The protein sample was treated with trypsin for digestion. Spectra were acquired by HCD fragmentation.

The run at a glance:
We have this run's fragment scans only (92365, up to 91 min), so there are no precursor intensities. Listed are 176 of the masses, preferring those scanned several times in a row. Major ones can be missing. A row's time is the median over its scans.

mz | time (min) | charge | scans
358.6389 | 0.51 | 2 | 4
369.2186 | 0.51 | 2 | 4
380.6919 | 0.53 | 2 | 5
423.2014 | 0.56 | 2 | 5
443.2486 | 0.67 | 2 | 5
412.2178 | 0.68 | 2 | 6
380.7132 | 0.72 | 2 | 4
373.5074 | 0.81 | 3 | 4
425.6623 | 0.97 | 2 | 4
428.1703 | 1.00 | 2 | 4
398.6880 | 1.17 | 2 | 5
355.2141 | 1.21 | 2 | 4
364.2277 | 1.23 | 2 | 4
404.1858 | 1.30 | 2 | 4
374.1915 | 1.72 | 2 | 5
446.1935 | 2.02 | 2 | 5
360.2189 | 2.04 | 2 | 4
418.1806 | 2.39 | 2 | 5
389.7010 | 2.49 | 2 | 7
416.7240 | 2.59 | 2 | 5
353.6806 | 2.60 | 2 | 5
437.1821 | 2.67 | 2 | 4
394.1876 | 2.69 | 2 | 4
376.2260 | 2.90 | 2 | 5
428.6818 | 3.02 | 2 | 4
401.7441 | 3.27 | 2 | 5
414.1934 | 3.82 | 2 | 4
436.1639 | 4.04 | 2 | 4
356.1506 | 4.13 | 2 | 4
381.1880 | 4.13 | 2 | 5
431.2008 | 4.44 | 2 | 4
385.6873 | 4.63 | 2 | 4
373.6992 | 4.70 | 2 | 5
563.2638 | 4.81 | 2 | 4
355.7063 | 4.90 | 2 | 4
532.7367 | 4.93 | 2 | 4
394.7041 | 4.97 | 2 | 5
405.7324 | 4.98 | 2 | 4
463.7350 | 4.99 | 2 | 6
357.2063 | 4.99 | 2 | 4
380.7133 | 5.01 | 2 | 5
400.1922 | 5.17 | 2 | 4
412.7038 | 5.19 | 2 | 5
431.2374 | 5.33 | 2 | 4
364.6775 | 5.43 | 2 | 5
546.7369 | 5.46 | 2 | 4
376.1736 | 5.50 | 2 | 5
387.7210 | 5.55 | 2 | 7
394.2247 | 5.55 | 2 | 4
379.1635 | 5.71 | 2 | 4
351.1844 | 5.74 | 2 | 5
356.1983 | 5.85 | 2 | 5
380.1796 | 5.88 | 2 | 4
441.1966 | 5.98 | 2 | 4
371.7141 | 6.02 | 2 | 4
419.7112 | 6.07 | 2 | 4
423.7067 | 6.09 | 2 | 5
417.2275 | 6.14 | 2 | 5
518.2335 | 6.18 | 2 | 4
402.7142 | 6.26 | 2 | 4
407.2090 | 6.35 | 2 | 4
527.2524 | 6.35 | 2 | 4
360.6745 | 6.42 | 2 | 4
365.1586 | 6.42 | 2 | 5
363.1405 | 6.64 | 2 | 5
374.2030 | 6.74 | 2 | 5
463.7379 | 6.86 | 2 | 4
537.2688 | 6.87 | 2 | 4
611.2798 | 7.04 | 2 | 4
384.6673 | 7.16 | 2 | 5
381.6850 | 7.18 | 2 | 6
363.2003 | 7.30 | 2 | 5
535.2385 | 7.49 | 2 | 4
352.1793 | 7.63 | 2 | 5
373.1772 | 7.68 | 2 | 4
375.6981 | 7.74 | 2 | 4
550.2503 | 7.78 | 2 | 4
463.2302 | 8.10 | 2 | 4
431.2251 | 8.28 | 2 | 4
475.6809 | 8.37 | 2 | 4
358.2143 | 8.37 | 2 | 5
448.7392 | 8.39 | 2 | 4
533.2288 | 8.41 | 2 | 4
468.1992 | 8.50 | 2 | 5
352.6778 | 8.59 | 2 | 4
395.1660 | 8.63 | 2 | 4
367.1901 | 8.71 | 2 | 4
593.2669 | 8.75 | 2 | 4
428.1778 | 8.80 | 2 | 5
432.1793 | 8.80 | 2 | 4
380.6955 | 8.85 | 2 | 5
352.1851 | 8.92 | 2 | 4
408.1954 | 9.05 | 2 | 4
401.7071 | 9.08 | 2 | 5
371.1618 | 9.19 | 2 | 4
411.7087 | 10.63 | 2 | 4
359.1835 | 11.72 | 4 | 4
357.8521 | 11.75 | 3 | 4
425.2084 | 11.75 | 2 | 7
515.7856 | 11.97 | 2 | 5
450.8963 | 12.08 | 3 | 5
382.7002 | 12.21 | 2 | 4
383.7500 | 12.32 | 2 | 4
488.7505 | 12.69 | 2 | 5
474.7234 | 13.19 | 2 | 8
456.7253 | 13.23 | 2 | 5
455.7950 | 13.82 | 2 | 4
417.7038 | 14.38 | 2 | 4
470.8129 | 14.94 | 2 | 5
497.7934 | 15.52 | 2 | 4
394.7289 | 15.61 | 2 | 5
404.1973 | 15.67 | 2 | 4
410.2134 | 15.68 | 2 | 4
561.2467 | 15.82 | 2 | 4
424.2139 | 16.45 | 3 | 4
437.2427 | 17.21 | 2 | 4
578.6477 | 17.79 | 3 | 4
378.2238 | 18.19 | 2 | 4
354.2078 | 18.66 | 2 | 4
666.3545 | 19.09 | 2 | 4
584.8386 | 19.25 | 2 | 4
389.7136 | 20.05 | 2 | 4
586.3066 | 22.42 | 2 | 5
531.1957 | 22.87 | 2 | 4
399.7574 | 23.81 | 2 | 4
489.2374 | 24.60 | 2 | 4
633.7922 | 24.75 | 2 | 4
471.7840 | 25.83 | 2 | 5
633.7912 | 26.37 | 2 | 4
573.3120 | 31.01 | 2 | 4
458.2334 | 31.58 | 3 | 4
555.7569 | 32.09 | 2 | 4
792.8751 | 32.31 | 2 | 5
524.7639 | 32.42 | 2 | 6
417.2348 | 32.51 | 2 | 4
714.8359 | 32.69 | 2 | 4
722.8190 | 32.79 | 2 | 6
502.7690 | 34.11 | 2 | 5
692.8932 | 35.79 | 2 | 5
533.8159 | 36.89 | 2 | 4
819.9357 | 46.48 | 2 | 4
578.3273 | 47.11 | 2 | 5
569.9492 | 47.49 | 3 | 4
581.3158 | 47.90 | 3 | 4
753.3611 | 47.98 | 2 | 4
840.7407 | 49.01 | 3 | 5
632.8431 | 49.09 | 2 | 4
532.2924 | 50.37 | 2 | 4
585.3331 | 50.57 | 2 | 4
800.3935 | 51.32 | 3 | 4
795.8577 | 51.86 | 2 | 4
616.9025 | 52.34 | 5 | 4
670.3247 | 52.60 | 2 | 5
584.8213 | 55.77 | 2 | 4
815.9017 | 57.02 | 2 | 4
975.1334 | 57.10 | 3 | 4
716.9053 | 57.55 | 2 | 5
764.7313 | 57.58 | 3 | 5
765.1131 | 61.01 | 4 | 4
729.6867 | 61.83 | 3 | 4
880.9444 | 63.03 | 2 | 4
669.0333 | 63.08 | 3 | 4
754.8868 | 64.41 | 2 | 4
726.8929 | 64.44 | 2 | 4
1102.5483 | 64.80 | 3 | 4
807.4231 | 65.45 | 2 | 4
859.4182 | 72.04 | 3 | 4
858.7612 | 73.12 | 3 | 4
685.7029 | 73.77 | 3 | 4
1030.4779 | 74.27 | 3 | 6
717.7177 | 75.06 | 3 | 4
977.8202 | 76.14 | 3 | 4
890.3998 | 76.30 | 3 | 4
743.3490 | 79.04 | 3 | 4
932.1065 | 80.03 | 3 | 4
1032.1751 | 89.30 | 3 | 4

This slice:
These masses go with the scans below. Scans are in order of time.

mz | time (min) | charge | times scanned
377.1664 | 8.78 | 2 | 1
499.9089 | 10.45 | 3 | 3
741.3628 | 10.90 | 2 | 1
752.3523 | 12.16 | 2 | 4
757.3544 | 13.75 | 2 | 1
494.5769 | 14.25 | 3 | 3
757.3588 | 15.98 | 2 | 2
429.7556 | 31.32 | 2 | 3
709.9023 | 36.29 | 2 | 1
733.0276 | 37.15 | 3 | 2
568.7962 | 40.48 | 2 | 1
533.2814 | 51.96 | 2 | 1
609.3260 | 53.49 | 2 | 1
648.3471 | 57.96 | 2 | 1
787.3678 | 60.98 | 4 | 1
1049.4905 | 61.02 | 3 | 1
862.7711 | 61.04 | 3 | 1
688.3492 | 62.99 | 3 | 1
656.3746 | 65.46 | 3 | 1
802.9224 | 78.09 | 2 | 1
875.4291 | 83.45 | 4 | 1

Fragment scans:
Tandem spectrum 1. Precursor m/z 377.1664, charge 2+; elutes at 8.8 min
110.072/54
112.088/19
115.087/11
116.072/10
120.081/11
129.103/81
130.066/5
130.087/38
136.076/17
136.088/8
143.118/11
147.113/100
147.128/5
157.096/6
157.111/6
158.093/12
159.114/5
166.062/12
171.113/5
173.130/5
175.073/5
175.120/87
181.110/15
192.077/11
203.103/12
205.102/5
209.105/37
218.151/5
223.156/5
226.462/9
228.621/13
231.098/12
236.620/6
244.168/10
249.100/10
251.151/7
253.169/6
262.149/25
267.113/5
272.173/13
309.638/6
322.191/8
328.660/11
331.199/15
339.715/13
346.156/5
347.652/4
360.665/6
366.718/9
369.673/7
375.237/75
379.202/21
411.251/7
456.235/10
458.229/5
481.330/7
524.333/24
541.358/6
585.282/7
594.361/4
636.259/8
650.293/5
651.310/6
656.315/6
Match: unassigned

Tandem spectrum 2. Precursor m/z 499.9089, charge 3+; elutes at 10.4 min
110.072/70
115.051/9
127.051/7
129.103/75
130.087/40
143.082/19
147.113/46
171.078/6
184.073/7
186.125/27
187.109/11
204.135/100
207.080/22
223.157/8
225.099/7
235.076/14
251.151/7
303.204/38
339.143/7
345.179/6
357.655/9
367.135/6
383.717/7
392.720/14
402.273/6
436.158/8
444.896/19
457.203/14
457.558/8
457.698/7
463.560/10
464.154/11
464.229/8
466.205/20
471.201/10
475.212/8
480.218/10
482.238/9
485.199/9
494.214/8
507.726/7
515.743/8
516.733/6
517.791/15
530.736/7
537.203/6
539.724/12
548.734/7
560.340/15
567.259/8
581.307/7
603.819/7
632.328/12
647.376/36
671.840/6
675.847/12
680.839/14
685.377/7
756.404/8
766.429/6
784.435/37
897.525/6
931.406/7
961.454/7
Match: M(ox)SGGDHIHSGTVVGK
Certainty: firm
Peak annotations:
- y1 +K, 147.113
- y2 +G, 204.135
- y3 +V, 303.204
- y4 +V, 402.273
- y6 +GT, 560.340
- y7 +S, 647.376
- y8 +H, 784.435
- y8++, 392.720
- y9 +I, 897.525
- y10++ +H, 517.791
- y12++ +GD, 603.819
- y13++ +G, 632.328
- y14++ +S, 675.847
- b2 +M(ox)S, 235.076
- b11++, 548.734
- y1-H2O, 129.103
- y1-NH3, 130.087
- y2-H2O, 186.125
- y2-NH3, 187.109
- y8-H2O, 766.429
- y8-H2O++, 383.717
- b2-CH4SO, 171.078
- b10-CH4SO, 931.406
- b11-H2O++, 539.724
- a2, 207.080
- int. GG, 115.051
- int. HI-CO, 223.157
- int. HS, 225.099
- int. HI, 251.151
- int. SGTV, 345.179
- int. GGDH, 367.135
- H immonium, 110.072

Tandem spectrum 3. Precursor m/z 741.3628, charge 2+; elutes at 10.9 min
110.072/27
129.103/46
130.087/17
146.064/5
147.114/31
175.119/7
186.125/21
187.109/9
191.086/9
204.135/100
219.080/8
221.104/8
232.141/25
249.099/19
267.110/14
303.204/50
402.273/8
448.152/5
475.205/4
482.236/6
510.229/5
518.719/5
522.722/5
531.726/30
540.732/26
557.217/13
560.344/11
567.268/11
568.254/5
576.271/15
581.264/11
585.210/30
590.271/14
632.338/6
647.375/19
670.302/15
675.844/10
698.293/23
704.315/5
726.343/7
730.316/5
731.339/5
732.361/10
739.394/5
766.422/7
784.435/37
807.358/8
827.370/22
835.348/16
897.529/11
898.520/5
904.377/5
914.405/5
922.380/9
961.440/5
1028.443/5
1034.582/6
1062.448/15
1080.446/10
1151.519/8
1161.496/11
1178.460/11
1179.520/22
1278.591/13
Compared with scan 2, this peptide measures about 15.99 Da lighter. Shared peaks include scan 2's y3, y4, y6, y7, y8, y9, y13++ and y14++. Moved by the same mass, divided by the ion's charge: that scan's b2 to 219.080, b11++ to 540.732.
Match: MSGGDHIHSGTVVGK
Certainty: firm
Peak annotations:
- y1 +K, 147.114
- y2 +G, 204.135
- y3 +V, 303.204
- y4 +V, 402.273
- y6 +GT, 560.344
- y7 +S, 647.375
- y8 +H, 784.435
- y9 +I, 897.529
- y10 +H, 1034.582
- y13++ +GGD, 632.338
- y14++ +S, 675.844
- b2 +MS, 219.080
- b5 +GGD, 448.152
- b6 +H, 585.210
- b7 +I, 698.293
- b8 +H, 835.348
- b9 +S, 922.380
- b11 +GT, 1080.446
- b11++, 540.732
- b12 +V, 1179.520
- b12++, 590.271
- b13 +V, 1278.591
- y1-H2O, 129.103
- y1-NH3, 130.087
- y2-H2O, 186.125
- y2-NH3, 187.109
- y8-H2O, 766.422
- b9-H2O, 904.377
- b11-H2O, 1062.448
- b11-H2O++, 531.726
- b12-H2O, 1161.496
- b12-H2O++, 581.264
- a2, 191.086
- a6, 557.217
- a7, 670.302
- a8, 807.358
- p-H2O++, 732.361
- H immonium, 110.072

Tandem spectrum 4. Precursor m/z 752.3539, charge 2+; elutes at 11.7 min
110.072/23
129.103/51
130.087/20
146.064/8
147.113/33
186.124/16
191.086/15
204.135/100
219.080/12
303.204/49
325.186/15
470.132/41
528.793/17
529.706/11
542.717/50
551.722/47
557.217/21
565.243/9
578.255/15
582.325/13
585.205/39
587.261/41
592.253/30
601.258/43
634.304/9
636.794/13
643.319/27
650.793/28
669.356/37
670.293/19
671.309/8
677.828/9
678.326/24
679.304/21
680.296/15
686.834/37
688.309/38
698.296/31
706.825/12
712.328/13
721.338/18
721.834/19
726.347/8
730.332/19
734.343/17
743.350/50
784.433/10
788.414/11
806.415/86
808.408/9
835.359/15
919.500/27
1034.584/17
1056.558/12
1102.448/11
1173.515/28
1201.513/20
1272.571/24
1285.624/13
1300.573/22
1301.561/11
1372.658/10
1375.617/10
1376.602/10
Match: no reliable match

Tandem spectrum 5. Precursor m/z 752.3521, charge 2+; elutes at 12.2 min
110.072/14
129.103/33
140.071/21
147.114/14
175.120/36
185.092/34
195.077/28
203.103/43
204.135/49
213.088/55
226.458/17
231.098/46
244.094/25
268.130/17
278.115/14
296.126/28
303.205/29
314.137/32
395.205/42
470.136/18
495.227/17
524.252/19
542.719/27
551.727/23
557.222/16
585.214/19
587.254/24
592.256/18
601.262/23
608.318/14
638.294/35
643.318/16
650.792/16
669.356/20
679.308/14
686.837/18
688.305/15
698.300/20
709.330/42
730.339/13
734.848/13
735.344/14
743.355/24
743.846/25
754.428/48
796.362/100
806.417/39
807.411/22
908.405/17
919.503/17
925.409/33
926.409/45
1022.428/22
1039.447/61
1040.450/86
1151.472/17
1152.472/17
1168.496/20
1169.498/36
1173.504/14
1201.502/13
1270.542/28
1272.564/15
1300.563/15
Match: unidentified

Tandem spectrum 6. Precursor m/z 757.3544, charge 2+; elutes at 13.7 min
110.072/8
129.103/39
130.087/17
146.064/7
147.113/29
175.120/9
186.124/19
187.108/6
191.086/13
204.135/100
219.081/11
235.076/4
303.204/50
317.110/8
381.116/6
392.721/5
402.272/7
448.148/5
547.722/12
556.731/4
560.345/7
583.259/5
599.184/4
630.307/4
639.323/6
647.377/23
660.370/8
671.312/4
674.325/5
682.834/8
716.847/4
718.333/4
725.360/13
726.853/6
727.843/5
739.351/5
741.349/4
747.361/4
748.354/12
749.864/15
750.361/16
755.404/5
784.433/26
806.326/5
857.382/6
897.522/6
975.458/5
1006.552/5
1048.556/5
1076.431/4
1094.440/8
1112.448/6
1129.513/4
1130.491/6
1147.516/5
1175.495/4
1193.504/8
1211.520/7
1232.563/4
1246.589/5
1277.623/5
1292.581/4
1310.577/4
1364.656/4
Match: no peptide assigned

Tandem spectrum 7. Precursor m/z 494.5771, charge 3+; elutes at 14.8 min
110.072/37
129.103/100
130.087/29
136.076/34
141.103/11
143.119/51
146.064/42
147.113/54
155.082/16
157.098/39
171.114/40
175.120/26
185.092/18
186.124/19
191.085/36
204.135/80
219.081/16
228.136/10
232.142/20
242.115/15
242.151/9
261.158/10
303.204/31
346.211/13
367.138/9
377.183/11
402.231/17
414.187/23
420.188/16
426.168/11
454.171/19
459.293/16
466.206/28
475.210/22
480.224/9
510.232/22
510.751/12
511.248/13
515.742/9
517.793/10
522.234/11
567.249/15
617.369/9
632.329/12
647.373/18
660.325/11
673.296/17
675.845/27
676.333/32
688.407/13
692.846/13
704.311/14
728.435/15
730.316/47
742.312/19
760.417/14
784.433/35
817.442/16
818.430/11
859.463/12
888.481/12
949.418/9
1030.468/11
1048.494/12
The same neutral mass as scan 3, at another charge, but 4 min later. The peaks in common include scan 3's b2, y1, y2, y3, y7, y8, y13++ and y14++.
Match: MSGGDHIHSGTVVGK
Certainty: firm
Peak annotations:
- y1 +K, 147.113
- y2 +G, 204.135
- y3 +V, 303.204
- y7, 647.373
- y8 +H, 784.433
- y10++ +HI, 517.793
- y13++ +GGD, 632.329
- y14++ +S, 675.845
- b2 +MS, 219.081
- y1-H2O, 129.103
- y1-NH3, 130.087
- y2-H2O, 186.124
- a2, 191.085
- int. GGDH, 367.138
- H immonium, 110.072

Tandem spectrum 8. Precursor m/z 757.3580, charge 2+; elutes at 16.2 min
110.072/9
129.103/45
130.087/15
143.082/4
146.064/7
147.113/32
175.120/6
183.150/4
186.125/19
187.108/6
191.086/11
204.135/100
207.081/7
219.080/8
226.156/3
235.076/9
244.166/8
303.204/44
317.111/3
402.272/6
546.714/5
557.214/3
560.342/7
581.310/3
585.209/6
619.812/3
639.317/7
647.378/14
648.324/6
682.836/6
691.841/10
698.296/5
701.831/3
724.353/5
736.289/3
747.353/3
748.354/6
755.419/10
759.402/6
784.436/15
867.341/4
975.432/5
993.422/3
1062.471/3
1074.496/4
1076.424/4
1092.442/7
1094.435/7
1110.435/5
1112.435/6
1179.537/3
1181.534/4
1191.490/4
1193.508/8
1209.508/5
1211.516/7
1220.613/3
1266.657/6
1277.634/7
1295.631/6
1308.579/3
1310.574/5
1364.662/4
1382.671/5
Against scan 2, the neutral mass is about 16.00 Da heavier. Shared peaks include that scan's y1, y2, y3, y4, y6 and y7.
Match: MSGGDH(ox)IH(ox)SGTVVGK
Certainty: fair
Peak annotations:
- y1 +K, 147.113
- y2 +G, 204.135
- y3 +V, 303.204
- y4 +V, 402.272
- y6 +GT, 560.342
- y7 +S, 647.378
- y12++, 619.812
- y13 +G, 1295.631
- y13++, 648.324
- y14 +S, 1382.671
- y14++, 691.841
- b2 +MS, 219.080
- b8, 867.341
- b12, 1211.516
- b13 +V, 1310.574
- y1-H2O, 129.103
- y1-NH3, 130.087
- y2-H2O, 186.125
- y2-NH3, 187.108
- y12-H2O, 1220.613
- y13-H2O, 1277.634
- y13-H2O++, 639.317
- y14-H2O, 1364.662
- y14-H2O++, 682.836
- b11-H2O, 1094.435
- b12-H2O, 1193.508
- a2, 191.086
- p-H2O++, 748.354
- int. SGGD, 317.111
- H immonium, 110.072

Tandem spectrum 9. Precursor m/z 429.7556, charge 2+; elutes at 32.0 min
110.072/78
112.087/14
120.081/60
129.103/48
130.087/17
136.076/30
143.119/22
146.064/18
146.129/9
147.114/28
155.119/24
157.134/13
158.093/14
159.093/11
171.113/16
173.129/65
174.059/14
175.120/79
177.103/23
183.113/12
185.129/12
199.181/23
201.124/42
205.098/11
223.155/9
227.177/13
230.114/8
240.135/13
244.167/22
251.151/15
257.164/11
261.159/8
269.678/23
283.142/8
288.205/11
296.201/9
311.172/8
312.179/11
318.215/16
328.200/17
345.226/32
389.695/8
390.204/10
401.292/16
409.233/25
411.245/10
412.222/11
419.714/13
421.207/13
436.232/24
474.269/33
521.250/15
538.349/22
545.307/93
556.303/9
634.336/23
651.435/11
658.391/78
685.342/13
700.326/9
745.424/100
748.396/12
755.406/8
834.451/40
Match: LSLAEGIR
Certainty: good
Peak annotations:
- y1 +R, 175.120
- y2 +I, 288.205
- y3 +G, 345.226
- y4 +E, 474.269
- y5 +A, 545.307
- y6 +L, 658.391
- y7 +S, 745.424
- b2 +LS, 201.124
- y1-NH3, 158.093
- y3-NH3, 328.200
- b2-H2O, 183.113
- b3-H2O, 296.201
- a2, 173.129
- R-NH3 immonium, 112.087

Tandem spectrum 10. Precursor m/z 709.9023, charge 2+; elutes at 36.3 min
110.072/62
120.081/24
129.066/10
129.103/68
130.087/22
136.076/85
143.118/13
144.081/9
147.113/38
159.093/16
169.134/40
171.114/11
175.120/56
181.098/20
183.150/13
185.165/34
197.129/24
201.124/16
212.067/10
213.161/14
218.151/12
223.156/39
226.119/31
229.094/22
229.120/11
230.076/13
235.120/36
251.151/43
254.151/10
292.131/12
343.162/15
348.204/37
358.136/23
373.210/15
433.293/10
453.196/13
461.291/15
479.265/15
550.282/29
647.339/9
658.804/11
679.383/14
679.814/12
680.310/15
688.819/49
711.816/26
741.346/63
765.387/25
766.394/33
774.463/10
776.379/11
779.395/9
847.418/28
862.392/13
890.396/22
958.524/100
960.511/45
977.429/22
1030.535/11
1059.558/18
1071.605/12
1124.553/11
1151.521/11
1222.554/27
Match: LPHLPGTSIEGVAK
Certainty: good
Peak annotations:
- y1 +K, 147.113
- y2 +A, 218.151
- y10, 958.524
- y11 +L, 1071.605
- b3 +LPH, 348.204
- b4 +L, 461.291
- y1-H2O, 129.103
- y1-NH3, 130.087
- y2-NH3, 201.124
- a2, 183.150
- a4, 433.293
- int. PGTS, 343.162
- H immonium, 110.072

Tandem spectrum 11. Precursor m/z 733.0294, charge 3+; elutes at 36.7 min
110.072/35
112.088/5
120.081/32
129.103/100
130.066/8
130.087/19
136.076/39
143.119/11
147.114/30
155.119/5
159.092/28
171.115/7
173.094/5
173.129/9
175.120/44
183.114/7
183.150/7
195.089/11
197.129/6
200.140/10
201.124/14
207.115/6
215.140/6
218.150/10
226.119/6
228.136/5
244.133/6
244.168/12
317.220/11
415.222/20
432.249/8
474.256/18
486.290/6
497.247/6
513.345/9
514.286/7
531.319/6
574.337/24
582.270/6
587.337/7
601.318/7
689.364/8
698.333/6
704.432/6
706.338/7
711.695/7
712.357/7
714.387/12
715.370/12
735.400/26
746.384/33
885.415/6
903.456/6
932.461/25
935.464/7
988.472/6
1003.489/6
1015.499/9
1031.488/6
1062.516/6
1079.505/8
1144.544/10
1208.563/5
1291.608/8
Match: KAQTAVDKFEM(ox)WGDGLQTR
Certainty: good
Peak annotations:
- y1 +R, 175.120
- y5, 574.337
- y6 +D, 689.364
- y7 +G, 746.384
- y8 +W, 932.461
- y9 +M(ox), 1079.505
- y10 +E, 1208.563
- y16++, 935.464
- b2 +KA, 200.140
- b7, 714.387
- y9-CH4SO, 1015.499
- y10-CH4SO, 1144.544
- y11-CH4SO, 1291.608
- y16-CH4SO++, 903.456
- b2-NH3, 183.114
- b18-NH3++, 1003.489
- R-NH3 immonium, 112.088
- F immonium, 120.081
- W immonium, 159.092

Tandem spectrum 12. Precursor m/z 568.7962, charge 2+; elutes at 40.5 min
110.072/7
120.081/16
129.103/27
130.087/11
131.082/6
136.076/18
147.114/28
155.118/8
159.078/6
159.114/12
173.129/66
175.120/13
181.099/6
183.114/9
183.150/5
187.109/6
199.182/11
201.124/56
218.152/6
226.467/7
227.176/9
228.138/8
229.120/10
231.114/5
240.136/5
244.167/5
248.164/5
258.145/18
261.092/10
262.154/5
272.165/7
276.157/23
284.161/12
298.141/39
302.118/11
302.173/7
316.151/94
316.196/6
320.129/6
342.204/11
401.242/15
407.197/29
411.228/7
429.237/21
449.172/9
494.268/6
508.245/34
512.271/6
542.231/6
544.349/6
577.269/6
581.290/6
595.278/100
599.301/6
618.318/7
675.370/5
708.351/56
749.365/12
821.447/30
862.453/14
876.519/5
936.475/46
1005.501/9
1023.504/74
Match: ISDLISTMEK
Certainty: firm
Peak annotations:
- y1 +K, 147.114
- y2 +E, 276.157
- y3 +M, 407.197
- y4 +T, 508.245
- y5 +S, 595.278
- y5++, 298.141
- y7 +LI, 821.447
- y7++, 411.228
- y8 +D, 936.475
- y9 +S, 1023.504
- b2 +IS, 201.124
- b3 +D, 316.151
- b4 +L, 429.237
- y1-H2O, 129.103
- y1-NH3, 130.087
- y2-H2O, 258.145
- y5-H2O, 577.269
- y9-H2O, 1005.501
- b2-H2O, 183.114
- a2, 173.129
- a4, 401.242
- int. LI-CO, 199.182
- int. LI, 227.176
- int. DL, 229.120
- int. ME, 261.092
- int. IST-H2O, 284.161
- int. STM-H2O, 302.118
- int. IST, 302.173
- int. STM, 320.129
- int. DLI, 342.204
- int. STME, 449.172

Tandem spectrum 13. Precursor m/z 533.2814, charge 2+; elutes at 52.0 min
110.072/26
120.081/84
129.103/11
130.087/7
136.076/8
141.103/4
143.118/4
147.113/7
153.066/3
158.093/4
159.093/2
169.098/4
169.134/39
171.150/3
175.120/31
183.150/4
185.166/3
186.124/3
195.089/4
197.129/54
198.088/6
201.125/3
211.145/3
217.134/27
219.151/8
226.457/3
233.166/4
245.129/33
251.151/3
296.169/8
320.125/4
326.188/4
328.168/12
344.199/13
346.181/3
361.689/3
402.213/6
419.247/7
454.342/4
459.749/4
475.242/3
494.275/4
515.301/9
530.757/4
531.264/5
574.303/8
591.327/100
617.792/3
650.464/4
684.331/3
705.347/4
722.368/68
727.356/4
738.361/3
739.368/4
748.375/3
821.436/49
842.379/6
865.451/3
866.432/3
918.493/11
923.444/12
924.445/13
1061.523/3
Match: FPVMPFTAR
Certainty: firm
Peak annotations:
- y1 +R, 175.120
- y4 +FTA, 494.275
- y5 +P, 591.327
- y5++, 296.169
- y6 +M, 722.368
- y6++, 361.689
- y7 +V, 821.436
- y8 +P, 918.493
- y8++, 459.749
- b2 +FP, 245.129
- b3 +V, 344.199
- b4 +M, 475.242
- y1-NH3, 158.093
- y5-NH3, 574.303
- y6-NH3, 705.347
- y7-H2O++, 402.213
- b3-H2O, 326.188
- a2, 217.134
- int. PV-CO, 169.134
- int. PV, 197.129
- int. PVM, 328.168
- F immonium, 120.081

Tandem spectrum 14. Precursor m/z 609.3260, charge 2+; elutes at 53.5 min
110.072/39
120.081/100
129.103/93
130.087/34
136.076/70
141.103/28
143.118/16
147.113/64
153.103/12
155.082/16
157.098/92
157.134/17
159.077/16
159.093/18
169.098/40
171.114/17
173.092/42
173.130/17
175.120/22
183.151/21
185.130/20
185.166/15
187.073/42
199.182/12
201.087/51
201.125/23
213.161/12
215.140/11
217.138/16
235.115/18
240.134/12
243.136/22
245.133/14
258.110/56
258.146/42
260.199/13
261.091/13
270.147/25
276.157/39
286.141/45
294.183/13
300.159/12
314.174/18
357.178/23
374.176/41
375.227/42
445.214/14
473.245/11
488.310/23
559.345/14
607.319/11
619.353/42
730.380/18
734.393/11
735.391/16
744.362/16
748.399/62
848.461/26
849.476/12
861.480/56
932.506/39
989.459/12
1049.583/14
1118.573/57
Match: VGEALEMLVEK
Certainty: firm
Peak annotations:
- y1 +K, 147.113
- y2 +E, 276.157
- y3 +V, 375.227
- y4 +L, 488.310
- y5 +M, 619.353
- y6 +E, 748.399
- y7 +L, 861.480
- y10 +GEA, 1118.573
- b2 +VG, 157.098
- b3 +E, 286.141
- b4 +A, 357.178
- y1-NH3, 130.087
- y6-H2O, 730.380
- a2, 129.103
- a3, 258.146
- int. AL-CO, 157.134
- int. GE-CO, 159.077
- int. EA-CO, 173.092
- int. AL, 185.130
- int. LV-CO, 185.166
- int. GE, 187.073
- int. EA, 201.087
- int. LV, 213.161
- int. LE-CO, 215.140
- int. ML-CO, 217.138
- int. LE, 243.136
- int. ML, 245.133
- int. GEA, 258.110
- int. EM, 261.091
- int. EAL, 314.174
- int. LEM, 374.176
- int. ALEM, 445.214
- int. EMLV, 473.245

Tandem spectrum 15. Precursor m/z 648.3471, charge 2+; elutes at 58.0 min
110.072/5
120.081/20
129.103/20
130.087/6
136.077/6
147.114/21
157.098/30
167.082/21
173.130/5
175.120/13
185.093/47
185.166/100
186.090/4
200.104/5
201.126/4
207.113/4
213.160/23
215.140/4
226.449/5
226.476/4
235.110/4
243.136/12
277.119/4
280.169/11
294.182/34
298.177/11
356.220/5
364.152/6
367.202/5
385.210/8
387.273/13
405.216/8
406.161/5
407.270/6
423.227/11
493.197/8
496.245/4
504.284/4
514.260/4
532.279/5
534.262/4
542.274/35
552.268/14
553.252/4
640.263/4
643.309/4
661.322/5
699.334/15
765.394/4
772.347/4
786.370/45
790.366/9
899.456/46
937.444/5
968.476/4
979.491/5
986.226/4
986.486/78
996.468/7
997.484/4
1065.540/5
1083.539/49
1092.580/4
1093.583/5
Match: VIPSLSFEEFK
Certainty: firm
Peak annotations:
- y1 +K, 147.114
- y2 +F, 294.182
- y3 +E, 423.227
- y4 +E, 552.268
- y5 +F, 699.334
- y6 +S, 786.370
- y7 +L, 899.456
- y8 +S, 986.486
- y9 +P, 1083.539
- y9++, 542.274
- b2 +VI, 213.160
- y1-H2O, 129.103
- y1-NH3, 130.087
- y3-H2O, 405.216
- y4-H2O, 534.262
- y8-H2O, 968.476
- a2, 185.166
- int. PS-CO, 157.098
- int. PS-H2O, 167.082
- int. SL-CO, 173.130
- int. PS, 185.093
- int. SL, 201.126
- int. SF-CO, 207.113
- int. SF, 235.110
- int. FE, 277.119
- int. IPS, 298.177
- int. SFE, 364.152
- int. PSLS, 385.210
- int. FEE, 406.161
- int. SFEE, 493.197
- int. PSLSF, 532.279
- int. PSLSFE, 661.322
- F immonium, 120.081

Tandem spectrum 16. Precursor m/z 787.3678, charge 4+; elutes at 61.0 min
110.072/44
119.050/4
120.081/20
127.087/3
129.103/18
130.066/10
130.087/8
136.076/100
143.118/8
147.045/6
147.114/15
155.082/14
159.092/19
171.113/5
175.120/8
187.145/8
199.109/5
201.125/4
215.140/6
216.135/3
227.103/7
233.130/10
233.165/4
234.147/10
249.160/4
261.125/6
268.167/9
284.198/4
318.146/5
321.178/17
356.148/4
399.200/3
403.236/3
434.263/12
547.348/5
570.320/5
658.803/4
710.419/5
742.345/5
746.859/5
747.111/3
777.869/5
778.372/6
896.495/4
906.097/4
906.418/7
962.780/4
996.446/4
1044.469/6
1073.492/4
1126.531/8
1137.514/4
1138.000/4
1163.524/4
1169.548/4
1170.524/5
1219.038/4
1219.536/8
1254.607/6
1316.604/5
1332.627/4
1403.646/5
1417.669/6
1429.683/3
Match: YPGILYNHDNEYLHYQDDWYILSSK
Certainty: firm
Peak annotations:
- y1 +K, 147.114
- y2 +S, 234.147
- y3 +S, 321.178
- y4 +L, 434.263
- y5 +I, 547.348
- y6 +Y, 710.419
- y7 +W, 896.495
- y10 +QDD, 1254.607
- y11 +Y, 1417.669
- y12++ +H, 777.869
- y18++, 1163.524
- y23+++, 962.780
- b2 +YP, 261.125
- b3 +G, 318.146
- b11, 1316.604
- b11++, 658.803
- b19++, 1219.038
- y1-H2O, 129.103
- y1-NH3, 130.087
- y2-H2O, 216.135
- b10-H2O, 1169.548
- b10-NH3, 1170.524
- a2, 233.130
- int. PG-CO, 127.087
- int. GI-CO, 143.118
- int. PG, 155.082
- int. GI, 171.113
- int. LS, 201.125
- int. PGI, 268.167
- int. GIL, 284.198
- H immonium, 110.072
- Y immonium, 136.076
- W immonium, 159.092
- y12++ iso1, 778.372
- b19++ iso1, 1219.536

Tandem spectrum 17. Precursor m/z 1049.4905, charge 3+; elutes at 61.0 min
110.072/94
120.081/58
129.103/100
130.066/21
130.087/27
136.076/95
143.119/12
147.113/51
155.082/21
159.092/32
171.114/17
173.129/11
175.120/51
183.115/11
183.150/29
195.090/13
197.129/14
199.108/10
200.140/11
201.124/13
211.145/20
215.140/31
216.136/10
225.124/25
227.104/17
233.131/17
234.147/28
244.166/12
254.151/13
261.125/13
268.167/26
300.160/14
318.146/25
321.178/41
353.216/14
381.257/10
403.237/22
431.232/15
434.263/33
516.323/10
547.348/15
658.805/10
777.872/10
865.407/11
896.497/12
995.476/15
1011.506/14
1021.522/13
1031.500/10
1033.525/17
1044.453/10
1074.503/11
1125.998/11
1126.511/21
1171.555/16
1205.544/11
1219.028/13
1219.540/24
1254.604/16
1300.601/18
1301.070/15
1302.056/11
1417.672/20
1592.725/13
Same neutral mass as scan 16, in a different charge state and at about the same time. The peaks in common include that scan's y2, y3, y4, y5, y7, y10, y11 and y12++.
Match: YPGILYNHDNEYLHYQDDWYILSSK
Certainty: firm
Peak annotations:
- y1 +K, 147.113
- y2 +S, 234.147
- y3 +S, 321.178
- y4 +L, 434.263
- y5 +I, 547.348
- y7 +WY, 896.497
- y8 +D, 1011.506
- y10 +QD, 1254.604
- y11 +Y, 1417.672
- y12++ +H, 777.872
- b2 +YP, 261.125
- b3 +G, 318.146
- b4 +I, 431.232
- b11++, 658.805
- b13 +YL, 1592.725
- b14++ +H, 865.407
- b18++, 1125.998
- b19++ +W, 1219.028
- y1-H2O, 129.103
- y1-NH3, 130.087
- y2-H2O, 216.136
- a2, 233.131
- a4, 403.237
- int. GI-CO, 143.119
- int. PG, 155.082
- int. GI, 171.114
- int. LS-CO, 173.129
- int. LS-H2O, 183.115
- int. LS, 201.124
- int. PGI, 268.167
- H immonium, 110.072
- Y immonium, 136.076
- W immonium, 159.092
- b19++ iso1, 1219.540

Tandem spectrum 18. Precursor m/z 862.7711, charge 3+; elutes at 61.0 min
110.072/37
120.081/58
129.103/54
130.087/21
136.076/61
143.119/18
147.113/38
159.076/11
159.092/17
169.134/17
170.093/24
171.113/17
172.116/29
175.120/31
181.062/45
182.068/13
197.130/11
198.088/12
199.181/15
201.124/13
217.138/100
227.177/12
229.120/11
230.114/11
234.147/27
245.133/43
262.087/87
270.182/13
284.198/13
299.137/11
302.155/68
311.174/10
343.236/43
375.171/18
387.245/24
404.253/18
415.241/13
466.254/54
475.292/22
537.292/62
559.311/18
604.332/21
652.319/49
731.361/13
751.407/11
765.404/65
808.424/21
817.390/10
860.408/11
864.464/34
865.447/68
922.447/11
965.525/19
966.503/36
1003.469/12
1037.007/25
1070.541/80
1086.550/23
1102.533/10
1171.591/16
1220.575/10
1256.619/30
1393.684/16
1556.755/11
Match: MLGLVTQTSVYHWPIEGDSEPVK
Certainty: firm
Peak annotations:
- y1 +K, 147.113
- y3 +PV, 343.236
- y5 +SE, 559.311
- y7 +GD, 731.361
- y8 +E, 860.408
- y10 +PI, 1070.541
- y11 +W, 1256.619
- y12 +H, 1393.684
- y13 +Y, 1556.755
- y16++ +TSV, 922.447
- y18++ +TQ, 1037.007
- y19++ +V, 1086.550
- y21++ +GL, 1171.591
- b2 +ML, 245.133
- b3 +G, 302.155
- b4 +L, 415.241
- y1-H2O, 129.103
- y1-NH3, 130.087
- a2, 217.138
- a4, 387.245
- int. GLV, 270.182
- int. LGL, 284.198
- H immonium, 110.072
- Y immonium, 136.076
- W immonium, 159.092

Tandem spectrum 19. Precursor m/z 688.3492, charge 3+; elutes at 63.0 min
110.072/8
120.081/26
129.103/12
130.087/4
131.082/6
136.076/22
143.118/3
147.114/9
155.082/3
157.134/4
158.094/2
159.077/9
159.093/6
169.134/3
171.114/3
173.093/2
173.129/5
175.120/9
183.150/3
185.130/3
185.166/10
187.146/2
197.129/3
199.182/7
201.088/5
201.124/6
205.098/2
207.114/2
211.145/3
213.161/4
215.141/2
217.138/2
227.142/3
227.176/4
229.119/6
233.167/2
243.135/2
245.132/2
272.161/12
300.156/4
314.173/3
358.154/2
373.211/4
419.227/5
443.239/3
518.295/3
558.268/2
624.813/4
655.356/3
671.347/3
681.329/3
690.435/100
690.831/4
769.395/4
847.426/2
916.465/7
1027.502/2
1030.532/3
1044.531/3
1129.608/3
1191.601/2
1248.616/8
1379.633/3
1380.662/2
Match: SALVEALMGFQFNHVGGGTK
Certainty: firm
Peak annotations:
- y1 +K, 147.114
- y5, 419.227
- y6 +V, 518.295
- y7 +H, 655.356
- y8 +N, 769.395
- y9 +F, 916.465
- y10 +Q, 1044.531
- y11 +F, 1191.601
- y12 +G, 1248.616
- y12++, 624.813
- b2 +SA, 159.077
- b3 +L, 272.161
- y1-H2O, 129.103
- y1-NH3, 130.087
- y4-NH3++, 173.093
- y10-NH3, 1027.502
- y13-H2O++, 681.329
- a2, 131.082
- int. VEA, 300.156
- int. EAL, 314.173
- H immonium, 110.072
- F immonium, 120.081

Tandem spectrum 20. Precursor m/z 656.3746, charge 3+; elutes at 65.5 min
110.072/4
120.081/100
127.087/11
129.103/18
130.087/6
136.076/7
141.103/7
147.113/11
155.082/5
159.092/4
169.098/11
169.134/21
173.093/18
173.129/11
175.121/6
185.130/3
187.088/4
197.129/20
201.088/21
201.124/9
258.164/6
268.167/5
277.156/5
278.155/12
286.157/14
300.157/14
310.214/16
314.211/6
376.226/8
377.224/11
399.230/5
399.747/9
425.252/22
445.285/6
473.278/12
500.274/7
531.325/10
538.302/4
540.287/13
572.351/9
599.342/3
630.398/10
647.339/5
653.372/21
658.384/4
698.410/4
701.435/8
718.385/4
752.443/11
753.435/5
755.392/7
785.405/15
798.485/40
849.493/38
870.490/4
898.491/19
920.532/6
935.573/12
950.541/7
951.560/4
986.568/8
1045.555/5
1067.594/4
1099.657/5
Match: VWIGQNGLLSTPAVSAVVR
Certainty: firm
Peak annotations:
- y1 +R, 175.121
- y5, 531.325
- y6 +V, 630.398
- y7 +A, 701.435
- y8 +P, 798.485
- y8++, 399.747
- y10 +ST, 986.568
- y11 +L, 1099.657
- b2 +VW, 286.157
- b7, 755.392
- a2, 258.164
- W immonium, 159.092
Probable second peptide in the scan: AEVVKEELFAPVLYVMK (3+, m/z 655.70): y1 147.113, b2 201.088, y2 278.155, b3 300.157, y3 377.224, y4 540.287, y5 653.372, y6 752.443, b7 785.405, y7 849.493, b8 898.491, y8 920.532

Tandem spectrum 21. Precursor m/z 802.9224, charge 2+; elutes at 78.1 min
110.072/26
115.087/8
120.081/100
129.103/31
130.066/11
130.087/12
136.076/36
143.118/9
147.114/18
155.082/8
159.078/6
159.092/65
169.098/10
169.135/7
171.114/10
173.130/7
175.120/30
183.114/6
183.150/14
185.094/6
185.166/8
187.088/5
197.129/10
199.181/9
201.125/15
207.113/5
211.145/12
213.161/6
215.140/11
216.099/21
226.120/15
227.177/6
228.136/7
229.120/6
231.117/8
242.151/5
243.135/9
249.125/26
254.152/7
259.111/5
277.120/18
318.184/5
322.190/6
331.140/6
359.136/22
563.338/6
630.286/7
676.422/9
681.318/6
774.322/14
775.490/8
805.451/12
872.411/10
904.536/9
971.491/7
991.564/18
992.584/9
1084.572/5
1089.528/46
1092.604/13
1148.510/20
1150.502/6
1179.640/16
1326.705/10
Match: EFFSTSEVLQIFR isolated at M+2
Certainty: good
Peak annotations:
- y1 +R, 175.120
- y2 +F, 322.190
- y4 +QI, 563.338
- y5 +L, 676.422
- y6 +V, 775.490
- y7 +E, 904.536
- y8 +S, 991.564
- y9 +T, 1092.604
- y10 +S, 1179.640
- y11 +F, 1326.705
- b2 +EF, 277.120
- b2-H2O, 259.111
- a2, 249.125
- F immonium, 120.081

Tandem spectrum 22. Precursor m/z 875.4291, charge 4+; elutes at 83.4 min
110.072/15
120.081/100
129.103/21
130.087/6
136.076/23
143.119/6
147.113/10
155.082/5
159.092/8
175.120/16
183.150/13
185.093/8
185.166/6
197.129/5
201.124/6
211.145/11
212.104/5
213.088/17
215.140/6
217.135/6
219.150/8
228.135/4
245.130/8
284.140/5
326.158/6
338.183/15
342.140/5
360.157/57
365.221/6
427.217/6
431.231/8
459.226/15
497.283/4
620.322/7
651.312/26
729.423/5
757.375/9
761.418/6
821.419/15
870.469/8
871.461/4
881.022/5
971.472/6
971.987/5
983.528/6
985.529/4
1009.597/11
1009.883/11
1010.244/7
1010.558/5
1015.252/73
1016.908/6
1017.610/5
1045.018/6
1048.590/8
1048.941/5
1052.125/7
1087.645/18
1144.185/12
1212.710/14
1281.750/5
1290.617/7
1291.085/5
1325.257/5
Match: VFDFLSHHPESLHTFFFLFDDVGIPTDYR
Certainty: tentative
Peak annotations:
- y1 +R, 175.120
- y2 +Y, 338.183
- y5 +PTD, 651.312
- y5++, 326.158
- y7 +GI, 821.419
- b16++, 971.472
- a2, 219.150
- H immonium, 110.072
- F immonium, 120.081
- Y immonium, 136.076

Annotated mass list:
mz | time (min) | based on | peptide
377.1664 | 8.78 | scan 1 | unlabelled
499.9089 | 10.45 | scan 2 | M(ox)SGGDHIHSGTVVGK
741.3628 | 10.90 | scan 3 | MSGGDHIHSGTVVGK
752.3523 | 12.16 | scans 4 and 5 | unlabelled
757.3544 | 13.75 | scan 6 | unlabelled
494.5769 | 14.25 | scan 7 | MSGGDHIHSGTVVGK
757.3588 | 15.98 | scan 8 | MSGGDH(ox)IH(ox)SGTVVGK (uncertain)
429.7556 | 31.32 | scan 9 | LSLAEGIR
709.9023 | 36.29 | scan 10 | LPHLPGTSIEGVAK
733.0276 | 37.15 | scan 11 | KAQTAVDKFEM(ox)WGDGLQTR
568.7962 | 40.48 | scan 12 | ISDLISTMEK
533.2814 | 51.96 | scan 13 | FPVMPFTAR
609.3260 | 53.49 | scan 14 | VGEALEMLVEK
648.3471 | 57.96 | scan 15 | VIPSLSFEEFK
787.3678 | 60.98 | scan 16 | YPGILYNHDNEYLHYQDDWYILSSK
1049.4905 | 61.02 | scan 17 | YPGILYNHDNEYLHYQDDWYILSSK
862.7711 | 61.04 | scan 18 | MLGLVTQTSVYHWPIEGDSEPVK
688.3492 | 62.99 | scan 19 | SALVEALMGFQFNHVGGGTK
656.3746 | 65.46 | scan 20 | VWIGQNGLLSTPAVSAVVR
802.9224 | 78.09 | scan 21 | EFFSTSEVLQIFR isolated at M+2
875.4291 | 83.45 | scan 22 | VFDFLSHHPESLHTFFFLFDDVGIPTDYR (uncertain)